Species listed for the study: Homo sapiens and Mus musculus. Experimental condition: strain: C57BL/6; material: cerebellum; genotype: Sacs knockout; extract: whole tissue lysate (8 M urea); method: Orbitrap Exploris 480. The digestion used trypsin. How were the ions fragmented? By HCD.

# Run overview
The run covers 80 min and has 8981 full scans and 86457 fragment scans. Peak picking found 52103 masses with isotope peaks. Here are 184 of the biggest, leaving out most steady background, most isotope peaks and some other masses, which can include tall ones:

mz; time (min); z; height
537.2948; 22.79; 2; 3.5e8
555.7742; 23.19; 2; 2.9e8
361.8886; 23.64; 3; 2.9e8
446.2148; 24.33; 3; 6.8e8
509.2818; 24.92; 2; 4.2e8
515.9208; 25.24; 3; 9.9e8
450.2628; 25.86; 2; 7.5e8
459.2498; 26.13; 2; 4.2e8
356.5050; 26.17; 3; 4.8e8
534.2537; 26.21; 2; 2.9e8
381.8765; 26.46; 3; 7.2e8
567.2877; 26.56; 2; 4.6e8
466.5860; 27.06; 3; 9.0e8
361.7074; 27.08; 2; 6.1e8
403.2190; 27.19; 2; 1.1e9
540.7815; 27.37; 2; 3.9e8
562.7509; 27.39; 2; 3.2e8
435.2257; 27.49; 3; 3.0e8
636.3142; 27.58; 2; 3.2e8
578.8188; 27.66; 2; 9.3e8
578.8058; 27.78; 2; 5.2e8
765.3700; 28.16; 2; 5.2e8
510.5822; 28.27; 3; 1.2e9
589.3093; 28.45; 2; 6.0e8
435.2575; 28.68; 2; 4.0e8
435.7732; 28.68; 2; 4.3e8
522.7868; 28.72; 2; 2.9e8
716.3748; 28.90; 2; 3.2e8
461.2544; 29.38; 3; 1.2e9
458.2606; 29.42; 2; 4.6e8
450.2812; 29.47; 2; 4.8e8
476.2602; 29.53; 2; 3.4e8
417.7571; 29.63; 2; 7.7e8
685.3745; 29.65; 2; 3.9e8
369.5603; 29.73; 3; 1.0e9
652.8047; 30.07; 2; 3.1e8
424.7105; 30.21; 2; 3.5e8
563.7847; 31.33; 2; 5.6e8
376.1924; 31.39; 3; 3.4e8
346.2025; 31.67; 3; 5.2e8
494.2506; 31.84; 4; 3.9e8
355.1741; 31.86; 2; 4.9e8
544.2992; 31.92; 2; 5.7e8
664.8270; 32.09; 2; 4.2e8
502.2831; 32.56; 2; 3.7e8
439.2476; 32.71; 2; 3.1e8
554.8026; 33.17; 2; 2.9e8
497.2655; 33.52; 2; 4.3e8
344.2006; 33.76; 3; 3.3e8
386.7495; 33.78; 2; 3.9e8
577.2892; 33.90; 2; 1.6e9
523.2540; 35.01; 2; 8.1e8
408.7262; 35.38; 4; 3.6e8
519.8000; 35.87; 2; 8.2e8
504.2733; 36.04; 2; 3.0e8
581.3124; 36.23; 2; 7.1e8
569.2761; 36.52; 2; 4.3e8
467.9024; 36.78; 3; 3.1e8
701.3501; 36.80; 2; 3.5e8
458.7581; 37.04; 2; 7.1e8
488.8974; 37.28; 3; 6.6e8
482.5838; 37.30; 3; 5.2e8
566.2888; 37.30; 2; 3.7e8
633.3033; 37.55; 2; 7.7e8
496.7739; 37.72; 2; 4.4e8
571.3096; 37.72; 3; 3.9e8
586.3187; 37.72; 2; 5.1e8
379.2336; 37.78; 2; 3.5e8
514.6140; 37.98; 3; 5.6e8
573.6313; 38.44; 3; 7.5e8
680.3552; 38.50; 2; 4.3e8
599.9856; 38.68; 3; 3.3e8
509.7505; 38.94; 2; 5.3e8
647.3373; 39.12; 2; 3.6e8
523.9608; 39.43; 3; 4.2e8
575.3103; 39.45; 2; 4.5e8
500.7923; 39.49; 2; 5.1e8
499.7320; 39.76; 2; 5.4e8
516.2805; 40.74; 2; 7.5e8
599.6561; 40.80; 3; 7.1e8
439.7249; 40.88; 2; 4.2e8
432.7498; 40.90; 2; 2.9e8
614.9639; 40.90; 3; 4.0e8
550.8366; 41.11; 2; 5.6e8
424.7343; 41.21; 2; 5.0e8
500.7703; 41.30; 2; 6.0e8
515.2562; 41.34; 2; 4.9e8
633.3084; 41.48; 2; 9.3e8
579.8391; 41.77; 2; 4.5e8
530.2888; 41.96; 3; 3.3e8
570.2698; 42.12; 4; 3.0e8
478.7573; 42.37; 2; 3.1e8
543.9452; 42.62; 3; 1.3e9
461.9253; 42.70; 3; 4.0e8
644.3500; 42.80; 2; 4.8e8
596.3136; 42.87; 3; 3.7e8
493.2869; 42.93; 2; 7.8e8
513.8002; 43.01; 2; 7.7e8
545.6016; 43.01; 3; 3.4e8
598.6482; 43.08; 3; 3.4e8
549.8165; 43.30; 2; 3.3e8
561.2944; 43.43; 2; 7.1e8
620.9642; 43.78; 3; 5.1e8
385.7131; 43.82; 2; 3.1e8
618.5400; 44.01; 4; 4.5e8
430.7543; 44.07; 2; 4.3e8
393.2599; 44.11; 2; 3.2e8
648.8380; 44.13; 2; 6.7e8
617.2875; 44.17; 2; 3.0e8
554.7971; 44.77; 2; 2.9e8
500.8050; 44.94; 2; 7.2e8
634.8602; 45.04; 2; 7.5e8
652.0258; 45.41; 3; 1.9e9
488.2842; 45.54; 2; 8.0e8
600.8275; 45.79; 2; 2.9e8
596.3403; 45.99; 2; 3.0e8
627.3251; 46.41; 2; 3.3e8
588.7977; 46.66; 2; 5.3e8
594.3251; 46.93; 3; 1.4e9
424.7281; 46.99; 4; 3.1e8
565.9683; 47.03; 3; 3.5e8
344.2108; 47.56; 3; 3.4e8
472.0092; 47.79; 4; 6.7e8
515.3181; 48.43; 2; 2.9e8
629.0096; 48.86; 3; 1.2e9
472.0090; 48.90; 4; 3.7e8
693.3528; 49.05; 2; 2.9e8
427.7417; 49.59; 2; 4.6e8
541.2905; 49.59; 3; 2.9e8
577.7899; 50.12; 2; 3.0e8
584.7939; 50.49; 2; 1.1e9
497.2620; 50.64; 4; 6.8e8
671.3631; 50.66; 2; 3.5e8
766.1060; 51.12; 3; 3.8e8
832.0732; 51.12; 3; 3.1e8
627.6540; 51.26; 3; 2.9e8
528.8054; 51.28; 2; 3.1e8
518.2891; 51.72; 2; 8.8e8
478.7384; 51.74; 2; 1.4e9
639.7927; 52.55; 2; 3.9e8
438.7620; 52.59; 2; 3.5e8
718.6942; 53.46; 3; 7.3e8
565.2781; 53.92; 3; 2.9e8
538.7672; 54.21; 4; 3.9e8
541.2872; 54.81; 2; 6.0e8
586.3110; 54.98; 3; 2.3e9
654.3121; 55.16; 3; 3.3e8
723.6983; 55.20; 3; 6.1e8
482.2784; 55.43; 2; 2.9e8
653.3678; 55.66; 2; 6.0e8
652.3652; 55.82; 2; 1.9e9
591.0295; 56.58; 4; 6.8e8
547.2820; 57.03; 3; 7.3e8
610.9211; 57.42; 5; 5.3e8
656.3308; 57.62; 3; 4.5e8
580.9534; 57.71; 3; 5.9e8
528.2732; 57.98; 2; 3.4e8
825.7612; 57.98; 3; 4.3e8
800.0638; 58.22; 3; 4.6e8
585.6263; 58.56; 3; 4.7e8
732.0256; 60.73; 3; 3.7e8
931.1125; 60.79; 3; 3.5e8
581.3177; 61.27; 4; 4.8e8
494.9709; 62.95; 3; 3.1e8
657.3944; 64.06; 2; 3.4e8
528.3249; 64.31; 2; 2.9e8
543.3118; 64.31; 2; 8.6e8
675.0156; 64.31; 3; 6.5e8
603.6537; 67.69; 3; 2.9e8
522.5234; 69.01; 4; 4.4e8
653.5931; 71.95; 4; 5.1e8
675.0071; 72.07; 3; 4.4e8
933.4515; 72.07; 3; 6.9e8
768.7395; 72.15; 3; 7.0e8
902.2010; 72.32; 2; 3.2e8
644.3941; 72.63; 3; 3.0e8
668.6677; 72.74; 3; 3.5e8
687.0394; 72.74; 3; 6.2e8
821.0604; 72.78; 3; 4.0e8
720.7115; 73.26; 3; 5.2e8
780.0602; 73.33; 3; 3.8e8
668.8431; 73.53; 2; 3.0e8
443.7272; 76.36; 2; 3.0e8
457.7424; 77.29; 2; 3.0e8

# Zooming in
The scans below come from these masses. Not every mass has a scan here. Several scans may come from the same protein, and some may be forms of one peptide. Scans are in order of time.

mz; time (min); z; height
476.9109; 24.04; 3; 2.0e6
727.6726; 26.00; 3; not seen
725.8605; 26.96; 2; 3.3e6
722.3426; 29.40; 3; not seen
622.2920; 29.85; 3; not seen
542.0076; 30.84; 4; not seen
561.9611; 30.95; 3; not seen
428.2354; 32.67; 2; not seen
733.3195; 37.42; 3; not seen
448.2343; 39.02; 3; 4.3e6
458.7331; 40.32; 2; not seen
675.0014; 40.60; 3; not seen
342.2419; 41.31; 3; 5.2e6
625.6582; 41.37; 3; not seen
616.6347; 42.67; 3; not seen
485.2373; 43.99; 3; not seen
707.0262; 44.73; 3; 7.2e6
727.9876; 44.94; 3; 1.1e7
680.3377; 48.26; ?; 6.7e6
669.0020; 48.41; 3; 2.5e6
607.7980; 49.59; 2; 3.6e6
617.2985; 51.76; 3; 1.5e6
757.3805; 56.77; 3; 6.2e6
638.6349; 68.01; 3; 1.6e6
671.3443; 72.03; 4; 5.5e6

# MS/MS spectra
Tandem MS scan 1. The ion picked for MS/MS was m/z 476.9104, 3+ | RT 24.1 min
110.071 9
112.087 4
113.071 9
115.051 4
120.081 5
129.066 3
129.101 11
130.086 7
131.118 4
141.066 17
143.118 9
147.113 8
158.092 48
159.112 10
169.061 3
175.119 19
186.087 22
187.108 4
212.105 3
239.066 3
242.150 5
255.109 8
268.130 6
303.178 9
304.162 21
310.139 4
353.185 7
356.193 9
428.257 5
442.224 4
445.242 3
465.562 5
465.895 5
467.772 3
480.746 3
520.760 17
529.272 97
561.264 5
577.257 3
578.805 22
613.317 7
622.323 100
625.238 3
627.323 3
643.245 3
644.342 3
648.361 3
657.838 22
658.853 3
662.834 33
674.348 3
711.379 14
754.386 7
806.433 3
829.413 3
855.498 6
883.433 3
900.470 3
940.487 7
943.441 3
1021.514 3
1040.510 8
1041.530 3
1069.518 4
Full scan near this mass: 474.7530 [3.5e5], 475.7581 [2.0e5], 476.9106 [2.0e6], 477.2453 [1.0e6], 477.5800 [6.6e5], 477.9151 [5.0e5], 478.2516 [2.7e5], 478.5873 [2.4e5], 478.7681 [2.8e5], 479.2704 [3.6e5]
Peptide matches:
* NASVPNLRGSEER [0.99]
Source protein: Mitochondrial fission regulator 1-like (Mtfr1l, Q9CWE0)
Ions assigned: y1+ = 175.12, y2+ = 304.16, y5+ = 577.26, y8++ = 480.75, y9++ = 529.27, y10++ = 578.81, y11++ = 622.32, y12++ = 657.84, b2+ = 186.09, y7-NH3+ = 829.41, y9-NH3+ = 1040.51, y9-NH3++ = 520.76, y11-H2O++ = 613.32, b2-NH3+ = 169.06, b3-H2O+ = 255.11, a2+ = 158.09, int. SV-CO = 159.11, int. SV = 187.11, int. PN = 212.11, immonium R-NH3 = 112.09

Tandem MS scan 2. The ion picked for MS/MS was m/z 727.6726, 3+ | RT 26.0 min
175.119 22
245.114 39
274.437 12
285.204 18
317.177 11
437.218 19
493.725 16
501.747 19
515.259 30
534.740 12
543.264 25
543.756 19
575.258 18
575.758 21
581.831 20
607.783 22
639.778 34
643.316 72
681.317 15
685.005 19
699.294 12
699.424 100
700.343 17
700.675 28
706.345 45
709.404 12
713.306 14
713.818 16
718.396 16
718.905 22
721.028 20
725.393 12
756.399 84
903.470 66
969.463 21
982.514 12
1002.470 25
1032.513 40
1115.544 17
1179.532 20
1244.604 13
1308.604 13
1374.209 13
Peptide matches:
* RKPM(ox)SQEEM(ox)EFIQRGGPE [0.99]
Source protein: Alpha-ketoglutarate dehydrogenase component 4 (Kgd4, Q9CQX8)
Ions assigned: y2+ = 245.11, y5+ = 515.26, y6+ = 643.32, y7+ = 756.40, y8+ = 903.47, y9+ = 1032.51, b2+ = 285.20, b7++ = 437.22, b8+ = 1002.47, b9++ = 575.26, b10++ = 639.78, b11++ = 713.31, y10-CH4SO+ = 1115.54, p-CH4SO+++ = 706.35, b9++ 13C = 575.76

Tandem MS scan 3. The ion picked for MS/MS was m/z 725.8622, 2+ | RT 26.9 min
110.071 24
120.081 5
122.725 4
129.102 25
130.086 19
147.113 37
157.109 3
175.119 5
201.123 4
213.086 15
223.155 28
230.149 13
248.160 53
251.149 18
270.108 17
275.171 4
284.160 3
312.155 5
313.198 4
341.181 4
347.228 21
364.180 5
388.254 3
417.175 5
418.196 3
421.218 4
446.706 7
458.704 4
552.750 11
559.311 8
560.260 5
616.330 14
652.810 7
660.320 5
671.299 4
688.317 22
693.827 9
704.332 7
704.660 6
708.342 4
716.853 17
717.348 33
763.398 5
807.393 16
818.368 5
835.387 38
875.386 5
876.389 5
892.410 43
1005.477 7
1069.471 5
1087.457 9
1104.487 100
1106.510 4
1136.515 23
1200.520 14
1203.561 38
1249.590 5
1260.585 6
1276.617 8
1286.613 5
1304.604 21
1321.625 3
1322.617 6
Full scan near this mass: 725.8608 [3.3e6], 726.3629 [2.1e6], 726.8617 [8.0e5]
Peptide matches:
* RGVSC(cam)QFGPDVTK [0.90]
Source protein: Serine/threonine-protein phosphatase 5 (Ppp5c, Q60676)
Ions assigned: y1+ = 147.11, y2+ = 248.16, y3+ = 347.23, y5+ = 559.31, y6+ = 616.33, y7+ = 763.40, b3+ = 313.20, b5+ = 560.26, b6+ = 688.32, b7+ = 835.39, b7++ = 418.20, b8+ = 892.41, b8++ = 446.71, b10+ = 1104.49, b10++ = 552.75, b11+ = 1203.56, b12+ = 1304.60, b12++ = 652.81, y1-H2O+ = 129.10, y1-NH3+ = 130.09, y2-H2O+ = 230.15, b6-NH3+ = 671.30, b7-NH3+ = 818.37, b8-NH3+ = 875.39, b10-NH3+ = 1087.46, a6+ = 660.32, a7+ = 807.39, a12+ = 1276.62, p-H2O++ = 716.85, p-NH3++ = 717.35, int. VT = 201.12, int. PD = 213.09, int. GPD = 270.11, int. PDV = 312.16, int. FGPD = 417.18, immonium F = 120.08, b8-NH3+ 13C = 876.39

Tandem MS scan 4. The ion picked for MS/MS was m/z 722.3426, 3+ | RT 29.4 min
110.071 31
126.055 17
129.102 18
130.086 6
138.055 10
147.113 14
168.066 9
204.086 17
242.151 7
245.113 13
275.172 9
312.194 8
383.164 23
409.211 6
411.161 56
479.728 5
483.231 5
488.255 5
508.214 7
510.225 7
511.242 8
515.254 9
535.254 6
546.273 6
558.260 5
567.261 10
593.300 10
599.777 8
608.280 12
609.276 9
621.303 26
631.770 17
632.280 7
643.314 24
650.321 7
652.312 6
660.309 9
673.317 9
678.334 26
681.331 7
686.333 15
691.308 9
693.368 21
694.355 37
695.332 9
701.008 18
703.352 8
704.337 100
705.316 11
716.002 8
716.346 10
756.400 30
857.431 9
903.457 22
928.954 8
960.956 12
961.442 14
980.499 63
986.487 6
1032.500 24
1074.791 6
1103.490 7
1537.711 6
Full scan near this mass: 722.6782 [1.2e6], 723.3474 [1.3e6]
Compared with scan 2, the neutral mass is about 15.99 Da lighter. The peaks in common include scan 2's y2+, y5+, y6+, y7+, y8+ and y9+. Shifted by that mass, divided by the ion's charge: scan 2's b8+ to 986.49, b9++ to 567.26, b10++ to 631.77, b11++ to 705.32.
Peptide matches:
* RKPMSQEEM(ox)EFIQRGGPE [0.90]
Source protein: Alpha-ketoglutarate dehydrogenase component 4 (Kgd4, Q9CQX8)
Ions assigned: y2+ = 245.11, y5+ = 515.25, y6+ = 643.31, y7+ = 756.40, y8+ = 903.46, y9+ = 1032.50, b7+ = 857.43, b8+ = 986.49, b9++ = 567.26, b10++ = 631.77, b11++ = 705.32, b16++ = 960.96, b9-H2O++ = 558.26, p-CH4SO+++ = 701.01, p-H2O+++ = 716.35

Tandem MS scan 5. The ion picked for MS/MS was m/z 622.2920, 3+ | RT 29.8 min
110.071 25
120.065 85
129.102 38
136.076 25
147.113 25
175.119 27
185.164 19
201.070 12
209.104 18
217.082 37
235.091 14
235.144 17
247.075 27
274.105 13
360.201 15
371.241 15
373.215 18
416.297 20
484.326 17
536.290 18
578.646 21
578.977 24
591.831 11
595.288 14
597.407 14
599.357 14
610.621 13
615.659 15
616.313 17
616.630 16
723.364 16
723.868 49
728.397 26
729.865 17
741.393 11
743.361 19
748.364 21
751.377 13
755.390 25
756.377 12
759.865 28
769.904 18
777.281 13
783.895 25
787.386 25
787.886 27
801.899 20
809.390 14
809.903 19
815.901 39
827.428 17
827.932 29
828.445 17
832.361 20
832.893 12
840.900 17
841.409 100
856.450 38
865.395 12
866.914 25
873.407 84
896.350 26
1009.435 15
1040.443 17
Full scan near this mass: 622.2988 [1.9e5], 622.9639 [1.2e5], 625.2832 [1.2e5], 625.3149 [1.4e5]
Peptide matches:
* ISRLEEQLGRM(ox)EN(deam)GDT [0.98]
Source protein: Coronin-1B (Coro1b, Q9WUM3)
Ions assigned: y1+ = 120.07, y2+ = 235.09, y8+ = 896.35, y9+ = 1009.44, y14++ = 832.89, b5+ = 599.36, b6+ = 728.40, b7+ = 856.45, b10++ = 591.83, b12++ = 729.87, b13++ = 787.39, b14++ = 815.90, b15++ = 873.41, y2-H2O+ = 217.08, y3-H2O+ = 274.11, p-NH3+++ = 616.63, b13++ 13C = 787.89

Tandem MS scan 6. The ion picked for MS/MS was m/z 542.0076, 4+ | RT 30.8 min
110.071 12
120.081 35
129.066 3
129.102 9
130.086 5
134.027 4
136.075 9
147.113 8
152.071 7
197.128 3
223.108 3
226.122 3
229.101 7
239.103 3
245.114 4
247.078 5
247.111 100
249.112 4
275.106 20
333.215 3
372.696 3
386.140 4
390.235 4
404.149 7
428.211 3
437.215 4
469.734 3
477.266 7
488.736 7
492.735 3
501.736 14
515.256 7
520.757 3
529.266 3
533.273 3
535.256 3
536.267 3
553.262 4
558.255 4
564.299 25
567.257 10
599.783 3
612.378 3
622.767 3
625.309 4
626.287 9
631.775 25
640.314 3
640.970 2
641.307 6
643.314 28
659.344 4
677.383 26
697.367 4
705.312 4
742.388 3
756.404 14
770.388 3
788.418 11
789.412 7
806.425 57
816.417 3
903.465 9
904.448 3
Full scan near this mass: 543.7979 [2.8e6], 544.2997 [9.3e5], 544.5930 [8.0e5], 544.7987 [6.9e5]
Same neutral mass as scan 4, at another charge. A modification may sit on another residue here, which would move the fragments between the two sites. Shared peaks include that scan's b9++, b10++, b11++, y2+, y5+, y6+, y7+ and y8+.
Peptide matches:
* RKPM(ox)SQEEMEFIQRGGPE [0.99]
Source protein: Alpha-ketoglutarate dehydrogenase component 4 (Kgd4, Q9CQX8)
Ions assigned: y2+ = 245.11, y5+ = 515.26, y6+ = 643.31, y7+ = 756.40, y8+ = 903.47, b6++ = 372.70, b7++ = 437.22, b8++ = 501.74, b9++ = 567.26, b10++ = 631.78, b11++ = 705.31, b16+++ = 640.97, y6-H2O+ = 625.31, y6-NH3+ = 626.29, b7-H2O++ = 428.21, b8-H2O++ = 492.74, b9-H2O++ = 558.26, b10-H2O++ = 622.77, immonium F = 120.08

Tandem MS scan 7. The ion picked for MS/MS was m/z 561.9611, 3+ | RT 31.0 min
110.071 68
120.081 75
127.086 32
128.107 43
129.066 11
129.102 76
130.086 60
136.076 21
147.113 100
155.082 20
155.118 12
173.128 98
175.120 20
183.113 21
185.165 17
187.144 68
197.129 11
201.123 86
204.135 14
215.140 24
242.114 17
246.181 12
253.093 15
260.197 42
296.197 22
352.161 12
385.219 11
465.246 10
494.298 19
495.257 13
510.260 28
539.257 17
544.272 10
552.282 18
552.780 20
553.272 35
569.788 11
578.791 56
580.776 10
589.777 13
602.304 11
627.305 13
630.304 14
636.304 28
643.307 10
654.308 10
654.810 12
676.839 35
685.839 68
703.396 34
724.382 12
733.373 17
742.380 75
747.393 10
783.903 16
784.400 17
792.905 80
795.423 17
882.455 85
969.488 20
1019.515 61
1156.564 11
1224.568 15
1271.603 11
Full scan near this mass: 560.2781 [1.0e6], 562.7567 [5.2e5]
Peptide matches:
* VTIVDHHSATESFIK [0.99]
Source protein: Nitric oxide synthase 1 (Nos1, Q9Z0J4)
Ions assigned: y1+ = 147.11, y2+ = 260.20, y3++ = 204.14, y4+ = 494.30, y6+ = 724.38, y7+ = 795.42, y8+ = 882.46, y9+ = 1019.52, y9++ = 510.26, y10+ = 1156.56, y10++ = 578.79, y11+ = 1271.60, y11++ = 636.30, y12++ = 685.84, y13++ = 742.38, y13+++ = 495.26, y14++ = 792.91, b2+ = 201.12, y1-H2O+ = 129.10, y1-NH3+ = 130.09, y10-H2O++ = 569.79, y11-H2O++ = 627.31, y13-H2O++ = 733.37, y14-H2O++ = 783.90, b2-H2O+ = 183.11, b3-H2O+ = 296.20, b12-H2O++ = 630.30, a2+ = 173.13, int. TI-CO = 187.14, int. TI-H2O = 197.13, int. TI = 215.14, int. DH = 253.09, int. VDH = 352.16, int. IVDH = 465.25, immonium H = 110.07, immonium F = 120.08, y14-H2O++ 13C = 784.40

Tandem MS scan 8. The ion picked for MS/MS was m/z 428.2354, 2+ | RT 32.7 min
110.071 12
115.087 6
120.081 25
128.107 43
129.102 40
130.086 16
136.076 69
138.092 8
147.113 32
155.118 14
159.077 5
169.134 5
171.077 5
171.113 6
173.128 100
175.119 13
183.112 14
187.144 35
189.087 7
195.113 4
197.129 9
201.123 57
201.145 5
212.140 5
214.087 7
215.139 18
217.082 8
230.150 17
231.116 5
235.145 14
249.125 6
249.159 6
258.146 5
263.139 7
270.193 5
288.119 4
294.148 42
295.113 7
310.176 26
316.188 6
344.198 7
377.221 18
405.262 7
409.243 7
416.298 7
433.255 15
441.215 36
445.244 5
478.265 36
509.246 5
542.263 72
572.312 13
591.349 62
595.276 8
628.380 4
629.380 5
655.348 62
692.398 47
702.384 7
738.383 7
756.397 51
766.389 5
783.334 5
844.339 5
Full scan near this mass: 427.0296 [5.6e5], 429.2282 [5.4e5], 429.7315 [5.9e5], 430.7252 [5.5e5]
Peptide matches:
* VTITFM(ox)K [0.99]
Source protein: Serine/threonine-protein phosphatase 5 (Ppp5c, Q60676)
Ions assigned: y1+ = 147.11, y2+ = 294.15, y3+ = 441.22, y4+ = 542.26, y5+ = 655.35, y6+ = 756.40, b2+ = 201.12, y1-H2O+ = 129.10, y1-NH3+ = 130.09, y2-CH4SO+ = 230.15, y3-CH4SO+ = 377.22, y4-CH4SO+ = 478.27, y5-CH4SO+ = 591.35, y6-CH4SO+ = 692.40, y6-H2O+ = 738.38, b2-H2O+ = 183.11, a2+ = 173.13, int. TI-CO = 187.14, int. TI-H2O = 197.13, int. TI = 215.14, int. TF = 249.13, int. FM(ox) = 295.11, int. TIT = 316.19, int. ITFM(ox) = 509.25, immonium F = 120.08

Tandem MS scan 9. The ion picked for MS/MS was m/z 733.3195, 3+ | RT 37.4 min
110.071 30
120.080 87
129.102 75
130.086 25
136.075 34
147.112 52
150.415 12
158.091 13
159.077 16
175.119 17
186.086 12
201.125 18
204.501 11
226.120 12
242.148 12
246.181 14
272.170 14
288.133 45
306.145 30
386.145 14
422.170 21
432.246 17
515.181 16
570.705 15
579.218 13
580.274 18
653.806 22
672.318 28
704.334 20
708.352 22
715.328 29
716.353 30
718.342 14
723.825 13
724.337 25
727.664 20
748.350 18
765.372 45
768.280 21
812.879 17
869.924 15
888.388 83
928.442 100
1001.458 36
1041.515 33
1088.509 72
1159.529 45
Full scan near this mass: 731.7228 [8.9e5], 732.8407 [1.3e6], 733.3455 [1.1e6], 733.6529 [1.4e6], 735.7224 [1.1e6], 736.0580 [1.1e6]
Peptide matches:
* GNHETDNM(ox)NQIYGFEGEVK [0.99]
Source protein: Serine/threonine-protein phosphatase 5 (Ppp5c, Q60676)
Ions assigned: y1+ = 147.11, y2+ = 246.18, y4+ = 432.25, y6+ = 708.35, y7+ = 765.37, y8+ = 928.44, y9+ = 1041.52, b7+ = 768.28, b9++ = 515.18, b10++ = 579.22, y1-H2O+ = 129.10, y1-NH3+ = 130.09, y7-NH3+ = 748.35, b10-NH3++ = 570.71, int. QI = 242.15, immonium H = 110.07, immonium F = 120.08, immonium Y = 136.08

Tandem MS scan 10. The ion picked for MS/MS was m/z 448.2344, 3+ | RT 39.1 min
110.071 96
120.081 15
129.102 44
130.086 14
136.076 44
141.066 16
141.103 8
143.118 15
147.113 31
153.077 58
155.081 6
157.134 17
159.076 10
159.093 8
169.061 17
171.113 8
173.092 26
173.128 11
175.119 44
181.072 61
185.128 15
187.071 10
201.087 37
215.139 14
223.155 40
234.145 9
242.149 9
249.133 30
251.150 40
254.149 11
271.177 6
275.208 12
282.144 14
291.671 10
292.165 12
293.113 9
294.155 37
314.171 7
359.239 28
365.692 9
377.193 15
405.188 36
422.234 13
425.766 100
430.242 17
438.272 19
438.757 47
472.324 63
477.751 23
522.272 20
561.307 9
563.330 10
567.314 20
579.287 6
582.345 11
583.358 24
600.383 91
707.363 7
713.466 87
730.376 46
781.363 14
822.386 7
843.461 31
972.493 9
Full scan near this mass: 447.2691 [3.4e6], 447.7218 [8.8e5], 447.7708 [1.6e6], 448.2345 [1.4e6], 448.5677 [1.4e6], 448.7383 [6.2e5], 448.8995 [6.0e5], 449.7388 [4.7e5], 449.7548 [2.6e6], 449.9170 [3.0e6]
Peptide matches:
* EGLAELYEYKK [0.99]
Source protein: Cytoskeleton-associated protein 5 (Ckap5, A2AGT5)
Ions assigned: y1+ = 147.11, y2+ = 275.21, y3+ = 438.27, y4+ = 567.31, y5+ = 730.38, y5++ = 365.69, y6+ = 843.46, y6++ = 422.23, y8++ = 522.27, b2+ = 187.07, y1-H2O+ = 129.10, y1-NH3+ = 130.09, y7-H2O++ = 477.75, b2-H2O+ = 169.06, b3-H2O+ = 282.14, a2+ = 159.08, int. GLA = 242.15, int. LAE = 314.17, immonium Y = 136.08

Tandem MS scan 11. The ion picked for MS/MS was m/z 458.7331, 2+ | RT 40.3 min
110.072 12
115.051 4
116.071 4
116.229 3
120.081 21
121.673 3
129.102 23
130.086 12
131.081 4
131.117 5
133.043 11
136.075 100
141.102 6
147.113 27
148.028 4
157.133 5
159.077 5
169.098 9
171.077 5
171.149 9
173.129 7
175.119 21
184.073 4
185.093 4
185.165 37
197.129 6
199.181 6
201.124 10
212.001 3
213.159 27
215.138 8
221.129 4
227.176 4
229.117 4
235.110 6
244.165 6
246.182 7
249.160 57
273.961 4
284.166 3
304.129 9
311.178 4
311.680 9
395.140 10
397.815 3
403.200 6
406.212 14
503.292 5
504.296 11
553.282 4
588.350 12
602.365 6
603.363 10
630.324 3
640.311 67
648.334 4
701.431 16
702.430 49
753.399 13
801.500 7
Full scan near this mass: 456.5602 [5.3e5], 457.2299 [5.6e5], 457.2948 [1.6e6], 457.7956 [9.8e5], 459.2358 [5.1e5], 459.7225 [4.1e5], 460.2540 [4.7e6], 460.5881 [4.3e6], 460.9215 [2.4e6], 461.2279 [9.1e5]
Peptide matches:
* YISFC(cam)VK [0.99]
Source protein: Cholesterol transporter ABCA5 (Abca5, Q8K448)
Ions assigned: y1+ = 147.11, y2+ = 246.18, y3+ = 406.21, y4+ = 553.28, y5+ = 640.31, y6+ = 753.40, y1-H2O+ = 129.10, y1-NH3+ = 130.09, a2+ = 249.16, int. IS-CO = 173.13, int. IS = 201.12, int. SF = 235.11, int. SFC(cam) = 395.14, immonium F = 120.08, immonium C(cam) = 133.04, immonium Y = 136.08

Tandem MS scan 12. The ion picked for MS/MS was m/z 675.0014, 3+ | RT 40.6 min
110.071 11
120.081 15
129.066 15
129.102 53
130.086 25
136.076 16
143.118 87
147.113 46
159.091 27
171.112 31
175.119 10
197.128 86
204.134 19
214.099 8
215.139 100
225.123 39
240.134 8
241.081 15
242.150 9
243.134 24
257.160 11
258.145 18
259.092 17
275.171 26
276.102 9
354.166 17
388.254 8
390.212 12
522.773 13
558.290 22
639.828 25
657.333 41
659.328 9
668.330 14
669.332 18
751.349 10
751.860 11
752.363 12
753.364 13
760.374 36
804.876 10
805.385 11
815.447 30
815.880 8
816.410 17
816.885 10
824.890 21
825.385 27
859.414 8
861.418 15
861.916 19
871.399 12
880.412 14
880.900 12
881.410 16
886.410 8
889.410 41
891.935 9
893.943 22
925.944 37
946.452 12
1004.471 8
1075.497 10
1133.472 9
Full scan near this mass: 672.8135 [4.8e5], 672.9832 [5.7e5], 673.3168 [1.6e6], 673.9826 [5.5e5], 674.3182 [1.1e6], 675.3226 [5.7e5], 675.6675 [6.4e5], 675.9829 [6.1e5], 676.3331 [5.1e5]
Peptide matches:
* AVELM(ox)ERTEMPC(cam)QALVK via the M+2 peak [0.85]
* AVELMERTEM(ox)PC(cam)QALVK via the M+2 peak [0.05]
These differ only in where the modification sits.
Source protein: Cytoskeleton-associated protein 5 (Ckap5, A2AGT5)
Ions assigned, assuming the first: y1+ = 147.11, y7+ = 815.45, y13++ = 804.88, y14++ = 861.42, y15++ = 925.94, b2+ = 171.11, b8+ = 946.45, b9+ = 1075.50, y1-H2O+ = 129.10, y1-NH3+ = 130.09, y15-CH4SO++ = 893.94, a2+ = 143.12, p-H2O+++ = 668.33, int. PC(cam)QALV = 669.33, y14++ 13C = 861.92

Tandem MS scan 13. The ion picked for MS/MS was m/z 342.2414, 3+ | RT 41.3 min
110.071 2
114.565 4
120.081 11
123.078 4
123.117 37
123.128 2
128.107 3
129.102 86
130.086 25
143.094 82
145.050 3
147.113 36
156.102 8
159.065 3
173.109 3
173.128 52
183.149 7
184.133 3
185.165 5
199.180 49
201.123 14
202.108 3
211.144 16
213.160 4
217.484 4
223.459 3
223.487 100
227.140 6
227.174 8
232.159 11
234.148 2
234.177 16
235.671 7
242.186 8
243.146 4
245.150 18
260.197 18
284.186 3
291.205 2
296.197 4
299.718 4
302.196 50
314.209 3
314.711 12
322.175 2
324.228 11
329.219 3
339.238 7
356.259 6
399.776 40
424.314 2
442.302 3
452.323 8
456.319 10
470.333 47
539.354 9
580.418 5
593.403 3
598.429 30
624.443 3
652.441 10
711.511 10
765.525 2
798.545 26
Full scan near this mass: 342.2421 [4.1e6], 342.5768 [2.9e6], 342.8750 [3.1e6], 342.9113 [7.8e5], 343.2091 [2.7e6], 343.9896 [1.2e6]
Peptide matches:
* IISLKPIIK [0.99]
Source protein: Cytoskeleton-associated protein 5 (Ckap5, A2AGT5)
Ions assigned: y1+ = 147.11, y2+ = 260.20, y4+ = 470.33, y4++ = 235.67, y5+ = 598.43, y5++ = 299.72, y6+ = 711.51, y6++ = 356.26, y7+ = 798.55, y7++ = 399.78, y8++ = 456.32, b2+ = 227.17, b3+ = 314.21, b6+ = 652.44, b7+ = 765.53, y1-H2O+ = 129.10, y1-NH3+ = 130.09, y2-H2O+ = 242.19, y4-H2O+ = 452.32, y5-NH3++ = 291.21, b3-H2O+ = 296.20, a2+ = 199.18, a6+ = 624.44, int. PII = 324.23, int. SLK = 329.22, int. LKP = 339.24, int. ISLK = 442.30

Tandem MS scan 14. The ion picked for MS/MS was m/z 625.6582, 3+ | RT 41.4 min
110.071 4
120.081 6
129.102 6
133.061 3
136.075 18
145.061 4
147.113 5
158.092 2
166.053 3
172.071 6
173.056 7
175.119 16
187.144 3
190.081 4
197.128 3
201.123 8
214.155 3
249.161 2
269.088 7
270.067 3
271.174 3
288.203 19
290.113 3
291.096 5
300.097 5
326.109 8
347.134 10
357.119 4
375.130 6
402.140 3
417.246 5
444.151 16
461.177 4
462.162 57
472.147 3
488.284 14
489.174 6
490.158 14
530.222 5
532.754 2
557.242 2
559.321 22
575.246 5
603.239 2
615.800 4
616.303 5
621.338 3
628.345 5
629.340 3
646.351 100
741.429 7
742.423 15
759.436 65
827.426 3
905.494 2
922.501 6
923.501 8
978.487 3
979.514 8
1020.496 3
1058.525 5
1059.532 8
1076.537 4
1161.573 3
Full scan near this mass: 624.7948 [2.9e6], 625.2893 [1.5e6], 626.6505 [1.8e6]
Peptide matches:
* QLEETIKNC(cam)LSAAEIR [0.90]
Source protein: Core histone macro-H2A (Macroh2a3, Q9D3V6)
Ions assigned: y1+ = 175.12, y2+ = 288.20, y3+ = 417.25, y4+ = 488.28, y5+ = 559.32, y6+ = 646.35, y7+ = 759.44, y1-NH3+ = 158.09, y2-NH3+ = 271.17, y6-H2O+ = 628.35, y7-H2O+ = 741.43, y11-NH3++ = 629.34, a2+ = 214.16, int. LS = 201.12

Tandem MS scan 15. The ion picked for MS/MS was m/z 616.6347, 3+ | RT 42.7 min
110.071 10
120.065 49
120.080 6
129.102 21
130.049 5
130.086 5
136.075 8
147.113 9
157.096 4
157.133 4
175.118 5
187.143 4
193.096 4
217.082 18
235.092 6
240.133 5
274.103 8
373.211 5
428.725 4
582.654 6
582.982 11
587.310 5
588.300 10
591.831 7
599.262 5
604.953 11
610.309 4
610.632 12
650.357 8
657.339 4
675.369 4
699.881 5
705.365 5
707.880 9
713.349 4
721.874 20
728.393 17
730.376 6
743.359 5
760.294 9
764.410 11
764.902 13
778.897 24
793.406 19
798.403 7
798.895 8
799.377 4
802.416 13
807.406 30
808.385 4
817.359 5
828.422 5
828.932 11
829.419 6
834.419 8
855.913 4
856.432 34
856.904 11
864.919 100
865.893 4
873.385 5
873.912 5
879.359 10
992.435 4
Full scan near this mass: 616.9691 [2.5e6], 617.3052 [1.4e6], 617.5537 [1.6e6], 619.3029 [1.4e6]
Compared with scan 5, the neutral mass is about 16.97 Da lighter. The peaks in common include scan 5's b6+, b10++, y1+ and y2+. Moved by the same mass, divided by the ion's charge: scan 5's b13++ to 778.90, b14++ to 807.41, b15++ to 864.92, y8+ to 879.36.
Peptide matches:
* ISRLEEQLGRMENGDT [0.99]
Source protein: Coronin-1B (Coro1b, Q9WUM3)
Ions assigned: y1+ = 120.07, y2+ = 235.09, y8+ = 879.36, b6+ = 728.39, b7++ = 428.73, b10++ = 591.83, b12++ = 721.87, b13++ = 778.90, b14++ = 807.41, b15++ = 864.92, y2-H2O+ = 217.08, y3-H2O+ = 274.10, b14-H2O++ = 798.40, b14-NH3++ = 798.90, b15-H2O++ = 855.91, p-H2O+++ = 610.63

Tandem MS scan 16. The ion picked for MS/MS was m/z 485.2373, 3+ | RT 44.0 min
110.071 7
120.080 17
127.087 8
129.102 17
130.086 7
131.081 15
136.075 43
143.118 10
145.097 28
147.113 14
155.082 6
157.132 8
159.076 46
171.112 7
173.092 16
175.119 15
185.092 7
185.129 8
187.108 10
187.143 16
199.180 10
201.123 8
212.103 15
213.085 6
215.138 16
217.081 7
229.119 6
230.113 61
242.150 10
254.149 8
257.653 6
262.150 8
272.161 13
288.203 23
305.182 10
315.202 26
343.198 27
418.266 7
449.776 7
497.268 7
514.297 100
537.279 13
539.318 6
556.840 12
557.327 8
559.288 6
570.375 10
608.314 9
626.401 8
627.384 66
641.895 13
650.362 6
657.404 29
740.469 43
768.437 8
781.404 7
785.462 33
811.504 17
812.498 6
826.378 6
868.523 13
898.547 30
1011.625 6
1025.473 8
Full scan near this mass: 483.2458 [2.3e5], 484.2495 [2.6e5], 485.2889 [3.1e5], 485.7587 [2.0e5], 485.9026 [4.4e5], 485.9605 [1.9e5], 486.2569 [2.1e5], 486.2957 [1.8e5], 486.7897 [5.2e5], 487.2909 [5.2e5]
Peptide matches:
* VSEIDEMFEARK [0.90]
Source protein: Cholesterol transporter ABCA5 (Abca5, Q8K448)
Ions assigned: y1+ = 147.11, y5+ = 650.36, y6+ = 781.40, y8+ = 1025.47, b2+ = 187.11, y1-H2O+ = 129.10, y1-NH3+ = 130.09, immonium F = 120.08
Probable second peptide in the scan: TGAIIPELR, 2+, precursor 485.29. Ions: b2+ = 159.08, y1+ = 175.12, b3+ = 230.11, y2+ = 288.20, b4+ = 343.20, y4+ = 514.30, y5+ = 627.38, y6+ = 740.47, y7+ = 811.50, y8+ = 868.52

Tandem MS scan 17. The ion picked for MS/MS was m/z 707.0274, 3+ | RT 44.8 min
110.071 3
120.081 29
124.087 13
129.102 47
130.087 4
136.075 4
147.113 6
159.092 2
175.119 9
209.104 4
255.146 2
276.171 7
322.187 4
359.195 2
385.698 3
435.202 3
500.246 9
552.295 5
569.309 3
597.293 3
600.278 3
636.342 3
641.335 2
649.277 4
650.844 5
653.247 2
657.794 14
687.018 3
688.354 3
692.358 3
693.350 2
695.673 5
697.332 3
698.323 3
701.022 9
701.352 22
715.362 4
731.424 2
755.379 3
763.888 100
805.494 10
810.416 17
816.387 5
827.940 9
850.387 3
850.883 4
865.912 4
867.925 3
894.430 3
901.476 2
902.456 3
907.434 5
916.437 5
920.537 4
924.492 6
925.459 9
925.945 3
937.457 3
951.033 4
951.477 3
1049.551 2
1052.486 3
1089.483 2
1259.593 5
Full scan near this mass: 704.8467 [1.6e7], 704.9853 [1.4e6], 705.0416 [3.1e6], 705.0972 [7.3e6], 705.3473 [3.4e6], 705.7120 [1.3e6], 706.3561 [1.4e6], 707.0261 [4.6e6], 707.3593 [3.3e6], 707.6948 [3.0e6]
Peptide matches:
* LRDDNRYHEDIFGVTLR [0.99]
Source protein: Nitric oxide synthase 1 (Nos1, Q9Z0J4)
Ions assigned: y1+ = 175.12, y7+ = 805.49, y9+ = 1049.55, y13++ = 810.42, y14++ = 867.93, b4+ = 500.25, b6++ = 385.70, b9++ = 600.28, b10++ = 657.79, b13++ = 816.39, b14++ = 865.91, b15++ = 916.44, b8-H2O+ = 1052.49, b10-NH3++ = 649.28, b15-H2O++ = 907.43, p-H2O+++ = 701.02, p-NH3+++ = 701.35, immonium H = 110.07, immonium F = 120.08, immonium Y = 136.08

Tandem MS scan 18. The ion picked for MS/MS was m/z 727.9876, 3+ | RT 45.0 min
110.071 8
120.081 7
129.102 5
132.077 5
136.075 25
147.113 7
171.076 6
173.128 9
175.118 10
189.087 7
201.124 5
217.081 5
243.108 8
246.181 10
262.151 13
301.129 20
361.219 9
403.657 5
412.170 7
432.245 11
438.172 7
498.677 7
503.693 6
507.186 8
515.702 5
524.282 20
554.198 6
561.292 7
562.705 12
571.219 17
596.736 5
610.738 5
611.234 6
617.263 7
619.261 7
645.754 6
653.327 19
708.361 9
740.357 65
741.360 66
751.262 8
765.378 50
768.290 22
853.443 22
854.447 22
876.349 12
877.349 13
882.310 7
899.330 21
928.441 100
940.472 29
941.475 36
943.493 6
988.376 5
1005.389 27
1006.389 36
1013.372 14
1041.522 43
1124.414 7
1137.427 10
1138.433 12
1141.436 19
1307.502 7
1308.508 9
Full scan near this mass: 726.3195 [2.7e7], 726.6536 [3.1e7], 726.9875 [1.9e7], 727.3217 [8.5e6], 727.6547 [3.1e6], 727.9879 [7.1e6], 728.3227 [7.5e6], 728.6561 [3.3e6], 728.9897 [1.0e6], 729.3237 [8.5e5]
Against scan 9, this peptide measures about 16.00 Da lighter. Recurring here: that scan's b7+, y1+, y2+, y4+, y6+, y7+, y8+ and y9+. Shifted by that mass, divided by the ion's charge: that scan's b9++ to 507.19, b10++ to 571.22.
Peptide matches:
* GNHETDNMNQIYGFEGEVK [0.99]
Source protein: Serine/threonine-protein phosphatase 5 (Ppp5c, Q60676)
Ions assigned: y1+ = 147.11, y2+ = 246.18, y4+ = 432.25, y5+ = 561.29, y6+ = 708.36, y7+ = 765.38, y8+ = 928.44, y9+ = 1041.52, b4+ = 438.17, b7+ = 768.29, b8+ = 899.33, b9+ = 1013.37, b9++ = 507.19, b10+ = 1141.44, b10++ = 571.22, y1-H2O+ = 129.10, b7-NH3+ = 751.26, b8-NH3+ = 882.31, b9-NH3++ = 498.68, b10-NH3+ = 1124.41, b10-NH3++ = 562.71, int. TD-CO = 189.09, int. TD = 217.08, int. NQ = 243.11, immonium H = 110.07, immonium F = 120.08, immonium Y = 136.08

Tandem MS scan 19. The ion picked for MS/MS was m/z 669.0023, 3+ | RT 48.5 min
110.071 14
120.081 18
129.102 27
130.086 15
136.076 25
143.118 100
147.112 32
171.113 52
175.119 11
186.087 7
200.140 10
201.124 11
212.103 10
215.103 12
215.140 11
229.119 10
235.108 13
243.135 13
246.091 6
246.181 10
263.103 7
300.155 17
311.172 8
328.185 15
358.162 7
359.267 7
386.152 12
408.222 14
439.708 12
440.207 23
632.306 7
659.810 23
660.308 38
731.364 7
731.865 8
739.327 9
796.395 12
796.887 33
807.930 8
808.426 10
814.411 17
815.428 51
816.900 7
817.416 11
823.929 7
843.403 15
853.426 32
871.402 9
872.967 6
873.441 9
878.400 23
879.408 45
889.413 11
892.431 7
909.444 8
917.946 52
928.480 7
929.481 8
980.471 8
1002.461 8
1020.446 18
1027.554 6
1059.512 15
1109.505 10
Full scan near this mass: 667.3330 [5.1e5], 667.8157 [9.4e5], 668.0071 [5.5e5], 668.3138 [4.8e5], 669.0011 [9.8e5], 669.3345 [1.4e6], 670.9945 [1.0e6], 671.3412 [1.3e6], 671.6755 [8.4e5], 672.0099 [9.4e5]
Peptide matches:
* AVELMERTEMPC(cam)QALVK [0.99]
Source protein: Cytoskeleton-associated protein 5 (Ckap5, A2AGT5)
Ions assigned: y1+ = 147.11, y2+ = 246.18, y3+ = 359.27, y7++ = 408.22, y12++ = 731.36, y13++ = 796.89, y14++ = 853.43, y15++ = 917.95, b2+ = 171.11, b3+ = 300.16, b9+ = 1059.51, y1-H2O+ = 129.10, y1-NH3+ = 130.09, b15-H2O++ = 871.40, a2+ = 143.12, int. PC(cam)Q = 386.15, y12++ 13C = 731.87

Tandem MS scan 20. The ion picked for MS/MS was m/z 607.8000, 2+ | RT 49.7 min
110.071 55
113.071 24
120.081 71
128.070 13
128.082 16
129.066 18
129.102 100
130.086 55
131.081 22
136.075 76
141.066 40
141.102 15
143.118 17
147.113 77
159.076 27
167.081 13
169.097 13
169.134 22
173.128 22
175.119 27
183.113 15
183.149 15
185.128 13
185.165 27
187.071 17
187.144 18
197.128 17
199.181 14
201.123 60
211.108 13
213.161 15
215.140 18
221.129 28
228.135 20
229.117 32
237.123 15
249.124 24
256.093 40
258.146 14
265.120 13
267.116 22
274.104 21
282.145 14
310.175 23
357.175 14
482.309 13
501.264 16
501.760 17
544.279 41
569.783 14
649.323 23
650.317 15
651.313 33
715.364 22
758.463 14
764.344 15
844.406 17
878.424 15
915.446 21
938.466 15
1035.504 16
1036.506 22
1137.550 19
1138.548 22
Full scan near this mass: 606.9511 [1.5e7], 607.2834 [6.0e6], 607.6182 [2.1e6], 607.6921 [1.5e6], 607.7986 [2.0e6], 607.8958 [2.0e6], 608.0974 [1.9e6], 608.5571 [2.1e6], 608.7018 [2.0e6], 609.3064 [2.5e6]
Relative to scan 10, this peptide measures about 128.10 Da lighter. Recurring here: scan 10's b2+ and y1+. Moved by the same mass: that scan's y3+ to 310.18 (y2+ here), y6+ to 715.36 (y5+ here).
Peptide matches:
* EGLAELYEYK [0.99]
Source protein: Cytoskeleton-associated protein 5 (Ckap5, A2AGT5)
Ions assigned: y1+ = 147.11, y2+ = 310.18, y5+ = 715.36, y6+ = 844.41, y7+ = 915.45, b2+ = 187.07, y1-H2O+ = 129.10, y1-NH3+ = 130.09, b3-H2O+ = 282.15, a2+ = 159.08, immonium Y = 136.08
Probable second peptide in the scan: GTDIMYTGTLDC(cam)WRK, 3+, precursor 606.28. Ions: b3+ = 274.10, y4+ = 649.32, y5+ = 764.34, y8+ = 1035.50

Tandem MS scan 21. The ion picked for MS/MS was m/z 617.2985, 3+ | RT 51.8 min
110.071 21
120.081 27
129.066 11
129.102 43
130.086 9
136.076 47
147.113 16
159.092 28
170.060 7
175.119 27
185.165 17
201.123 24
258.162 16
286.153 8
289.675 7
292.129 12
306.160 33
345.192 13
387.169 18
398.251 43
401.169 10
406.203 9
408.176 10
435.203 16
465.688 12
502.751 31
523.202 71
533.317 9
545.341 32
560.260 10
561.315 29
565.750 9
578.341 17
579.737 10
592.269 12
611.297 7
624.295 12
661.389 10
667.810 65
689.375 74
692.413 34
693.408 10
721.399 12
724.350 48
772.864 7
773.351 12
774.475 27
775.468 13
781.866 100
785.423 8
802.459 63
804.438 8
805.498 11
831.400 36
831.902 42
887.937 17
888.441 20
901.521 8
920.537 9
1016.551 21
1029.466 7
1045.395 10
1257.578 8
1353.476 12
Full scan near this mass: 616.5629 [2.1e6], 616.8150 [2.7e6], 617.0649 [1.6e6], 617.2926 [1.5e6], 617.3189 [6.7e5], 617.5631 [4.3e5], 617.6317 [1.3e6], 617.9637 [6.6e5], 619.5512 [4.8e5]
Relative to scan 17, the neutral mass is about 269.19 Da lighter. Recurring here: scan 17's y1+ and y7+. Moved by the same mass, divided by the ion's charge: that scan's b9++ to 465.69 (b7++ here), b10++ to 523.20 (b8++ here).
Peptide matches:
* DDNRYHEDIFGVTLR [0.90]
Source protein: Nitric oxide synthase 1 (Nos1, Q9Z0J4)
Ions assigned: y1+ = 175.12, y5+ = 545.34, y6+ = 692.41, y7+ = 805.50, y8+ = 920.54, b6++ = 401.17, b7++ = 465.69, b8+ = 1045.40, b8++ = 523.20, b9++ = 579.74, p-H2O+++ = 611.30, immonium H = 110.07, immonium F = 120.08, immonium Y = 136.08

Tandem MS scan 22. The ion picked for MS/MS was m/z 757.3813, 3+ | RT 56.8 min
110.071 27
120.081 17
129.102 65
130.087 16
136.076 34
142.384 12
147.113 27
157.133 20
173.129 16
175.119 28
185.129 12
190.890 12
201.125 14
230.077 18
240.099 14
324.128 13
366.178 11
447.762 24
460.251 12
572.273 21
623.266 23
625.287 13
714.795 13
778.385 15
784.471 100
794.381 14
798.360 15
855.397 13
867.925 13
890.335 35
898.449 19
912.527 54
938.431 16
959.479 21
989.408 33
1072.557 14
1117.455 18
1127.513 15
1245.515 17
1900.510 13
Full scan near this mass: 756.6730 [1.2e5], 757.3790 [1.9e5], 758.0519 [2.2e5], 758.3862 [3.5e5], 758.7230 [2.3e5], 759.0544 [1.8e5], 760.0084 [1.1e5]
Peptide matches:
* (ac)-M(ox)EEHTFGVQQIQPNVISVR [0.90]
Source protein: Nitric oxide synthase 1 (Nos1, Q9Z0J4)
Ions assigned: y1+ = 175.12, y7+ = 784.47, y8+ = 912.53, b7+ = 890.34, b8+ = 989.41, b9+ = 1117.46, b10+ = 1245.52, b10++ = 623.27, y8-H2O++ = 447.76, int. IS-CO = 173.13, int. IS = 201.13, immonium H = 110.07, immonium F = 120.08

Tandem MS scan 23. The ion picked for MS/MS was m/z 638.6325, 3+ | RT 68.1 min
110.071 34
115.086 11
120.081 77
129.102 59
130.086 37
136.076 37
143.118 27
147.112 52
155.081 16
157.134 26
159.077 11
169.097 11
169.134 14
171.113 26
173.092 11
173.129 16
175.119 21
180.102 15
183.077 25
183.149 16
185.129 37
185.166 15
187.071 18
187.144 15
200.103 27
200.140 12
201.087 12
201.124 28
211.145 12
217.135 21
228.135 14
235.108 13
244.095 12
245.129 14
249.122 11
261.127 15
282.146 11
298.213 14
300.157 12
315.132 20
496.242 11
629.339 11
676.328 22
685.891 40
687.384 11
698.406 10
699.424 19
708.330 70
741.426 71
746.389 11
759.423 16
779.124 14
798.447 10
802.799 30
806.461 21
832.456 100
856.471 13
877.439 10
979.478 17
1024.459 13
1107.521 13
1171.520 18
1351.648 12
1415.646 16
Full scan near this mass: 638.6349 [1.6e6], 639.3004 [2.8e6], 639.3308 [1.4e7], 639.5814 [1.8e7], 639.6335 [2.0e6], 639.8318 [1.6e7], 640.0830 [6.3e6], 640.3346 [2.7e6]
Peptide matches:
* AQDALPFFM(ox)MHLGYEK [0.80]
* AQDALPFFMM(ox)HLGYEK [0.20]
These differ only in where the modification sits.
Source protein: Cytoskeleton-associated protein 5 (Ckap5, A2AGT5)
Ions assigned, assuming the first: y1+ = 147.11, y4+ = 496.24, y6+ = 746.39, y7+ = 877.44, y8+ = 1024.46, y9+ = 1171.52, y11+ = 1415.65, y11++ = 708.33, b2+ = 200.10, b3+ = 315.13, y1-H2O+ = 129.10, y1-NH3+ = 130.09, y11-CH4SO+ = 1351.65, y11-CH4SO++ = 676.33, b2-NH3+ = 183.08, int. DAL = 300.16, immonium H = 110.07, immonium F = 120.08, immonium Y = 136.08

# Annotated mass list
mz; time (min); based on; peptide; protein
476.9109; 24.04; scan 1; NASVPNLRGSEER; Mtfr1l
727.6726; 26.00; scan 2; RKPM(ox)SQEEM(ox)EFIQRGGPE; Kgd4
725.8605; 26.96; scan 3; RGVSC(cam)QFGPDVTK; Ppp5c
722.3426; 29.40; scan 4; RKPMSQEEM(ox)EFIQRGGPE; Kgd4
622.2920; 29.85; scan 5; ISRLEEQLGRM(ox)EN(deam)GDT; Coro1b
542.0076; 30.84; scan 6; RKPM(ox)SQEEMEFIQRGGPE; Kgd4
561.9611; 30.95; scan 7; VTIVDHHSATESFIK; Nos1
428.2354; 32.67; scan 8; VTITFM(ox)K; Ppp5c
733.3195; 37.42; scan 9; GNHETDNM(ox)NQIYGFEGEVK; Ppp5c
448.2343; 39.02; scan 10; EGLAELYEYKK; Ckap5
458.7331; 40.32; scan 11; YISFC(cam)VK; Abca5
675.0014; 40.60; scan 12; AVELM(ox)ERTEMPC(cam)QALVK via the M+2 peak (site uncertain); Ckap5
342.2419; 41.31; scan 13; IISLKPIIK; Ckap5
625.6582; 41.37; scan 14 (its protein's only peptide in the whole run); QLEETIKNC(cam)LSAAEIR; Macroh2a3 (rests on one peptide)
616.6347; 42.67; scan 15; ISRLEEQLGRMENGDT; Coro1b
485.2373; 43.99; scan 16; VSEIDEMFEARK; Abca5
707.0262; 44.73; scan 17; LRDDNRYHEDIFGVTLR; Nos1
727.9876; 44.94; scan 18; GNHETDNMNQIYGFEGEVK; Ppp5c
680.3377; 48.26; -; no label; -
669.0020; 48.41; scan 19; AVELMERTEMPC(cam)QALVK; Ckap5
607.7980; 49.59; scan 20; EGLAELYEYK; Ckap5
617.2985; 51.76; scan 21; DDNRYHEDIFGVTLR; Nos1
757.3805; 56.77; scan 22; (ac)-M(ox)EEHTFGVQQIQPNVISVR; Nos1
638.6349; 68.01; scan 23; AQDALPFFM(ox)MHLGYEK (site uncertain); Ckap5
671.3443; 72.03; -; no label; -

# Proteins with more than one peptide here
- Scans 3, 8, 9 and 18: 3 peptides of Serine/threonine-protein phosphatase 5 (Ppp5c, Q60676). These scans cover residues 186-192, 302-320 and 400-412 of its 499 residues.
- Scans 7, 17, 21 and 22: 4 peptides of Nitric oxide synthase 1 (Nos1, Q9Z0J4). These scans cover residues 1-19, 646-660 and 1384-1400 of its 1429 residues.
- Scans 10, 12, 13, 19, 20 and 23: 5 peptides of Cytoskeleton-associated protein 5 (Ckap5, A2AGT5). These scans cover residues 159-167, 626-642, 1038-1053 and 1848-1858 of its 2032 residues.
- Scans 11 and 16: 2 peptides of Cholesterol transporter ABCA5 (Abca5, Q8K448). These scans cover residues 545-556 and 1318-1324 of its 1642 residues.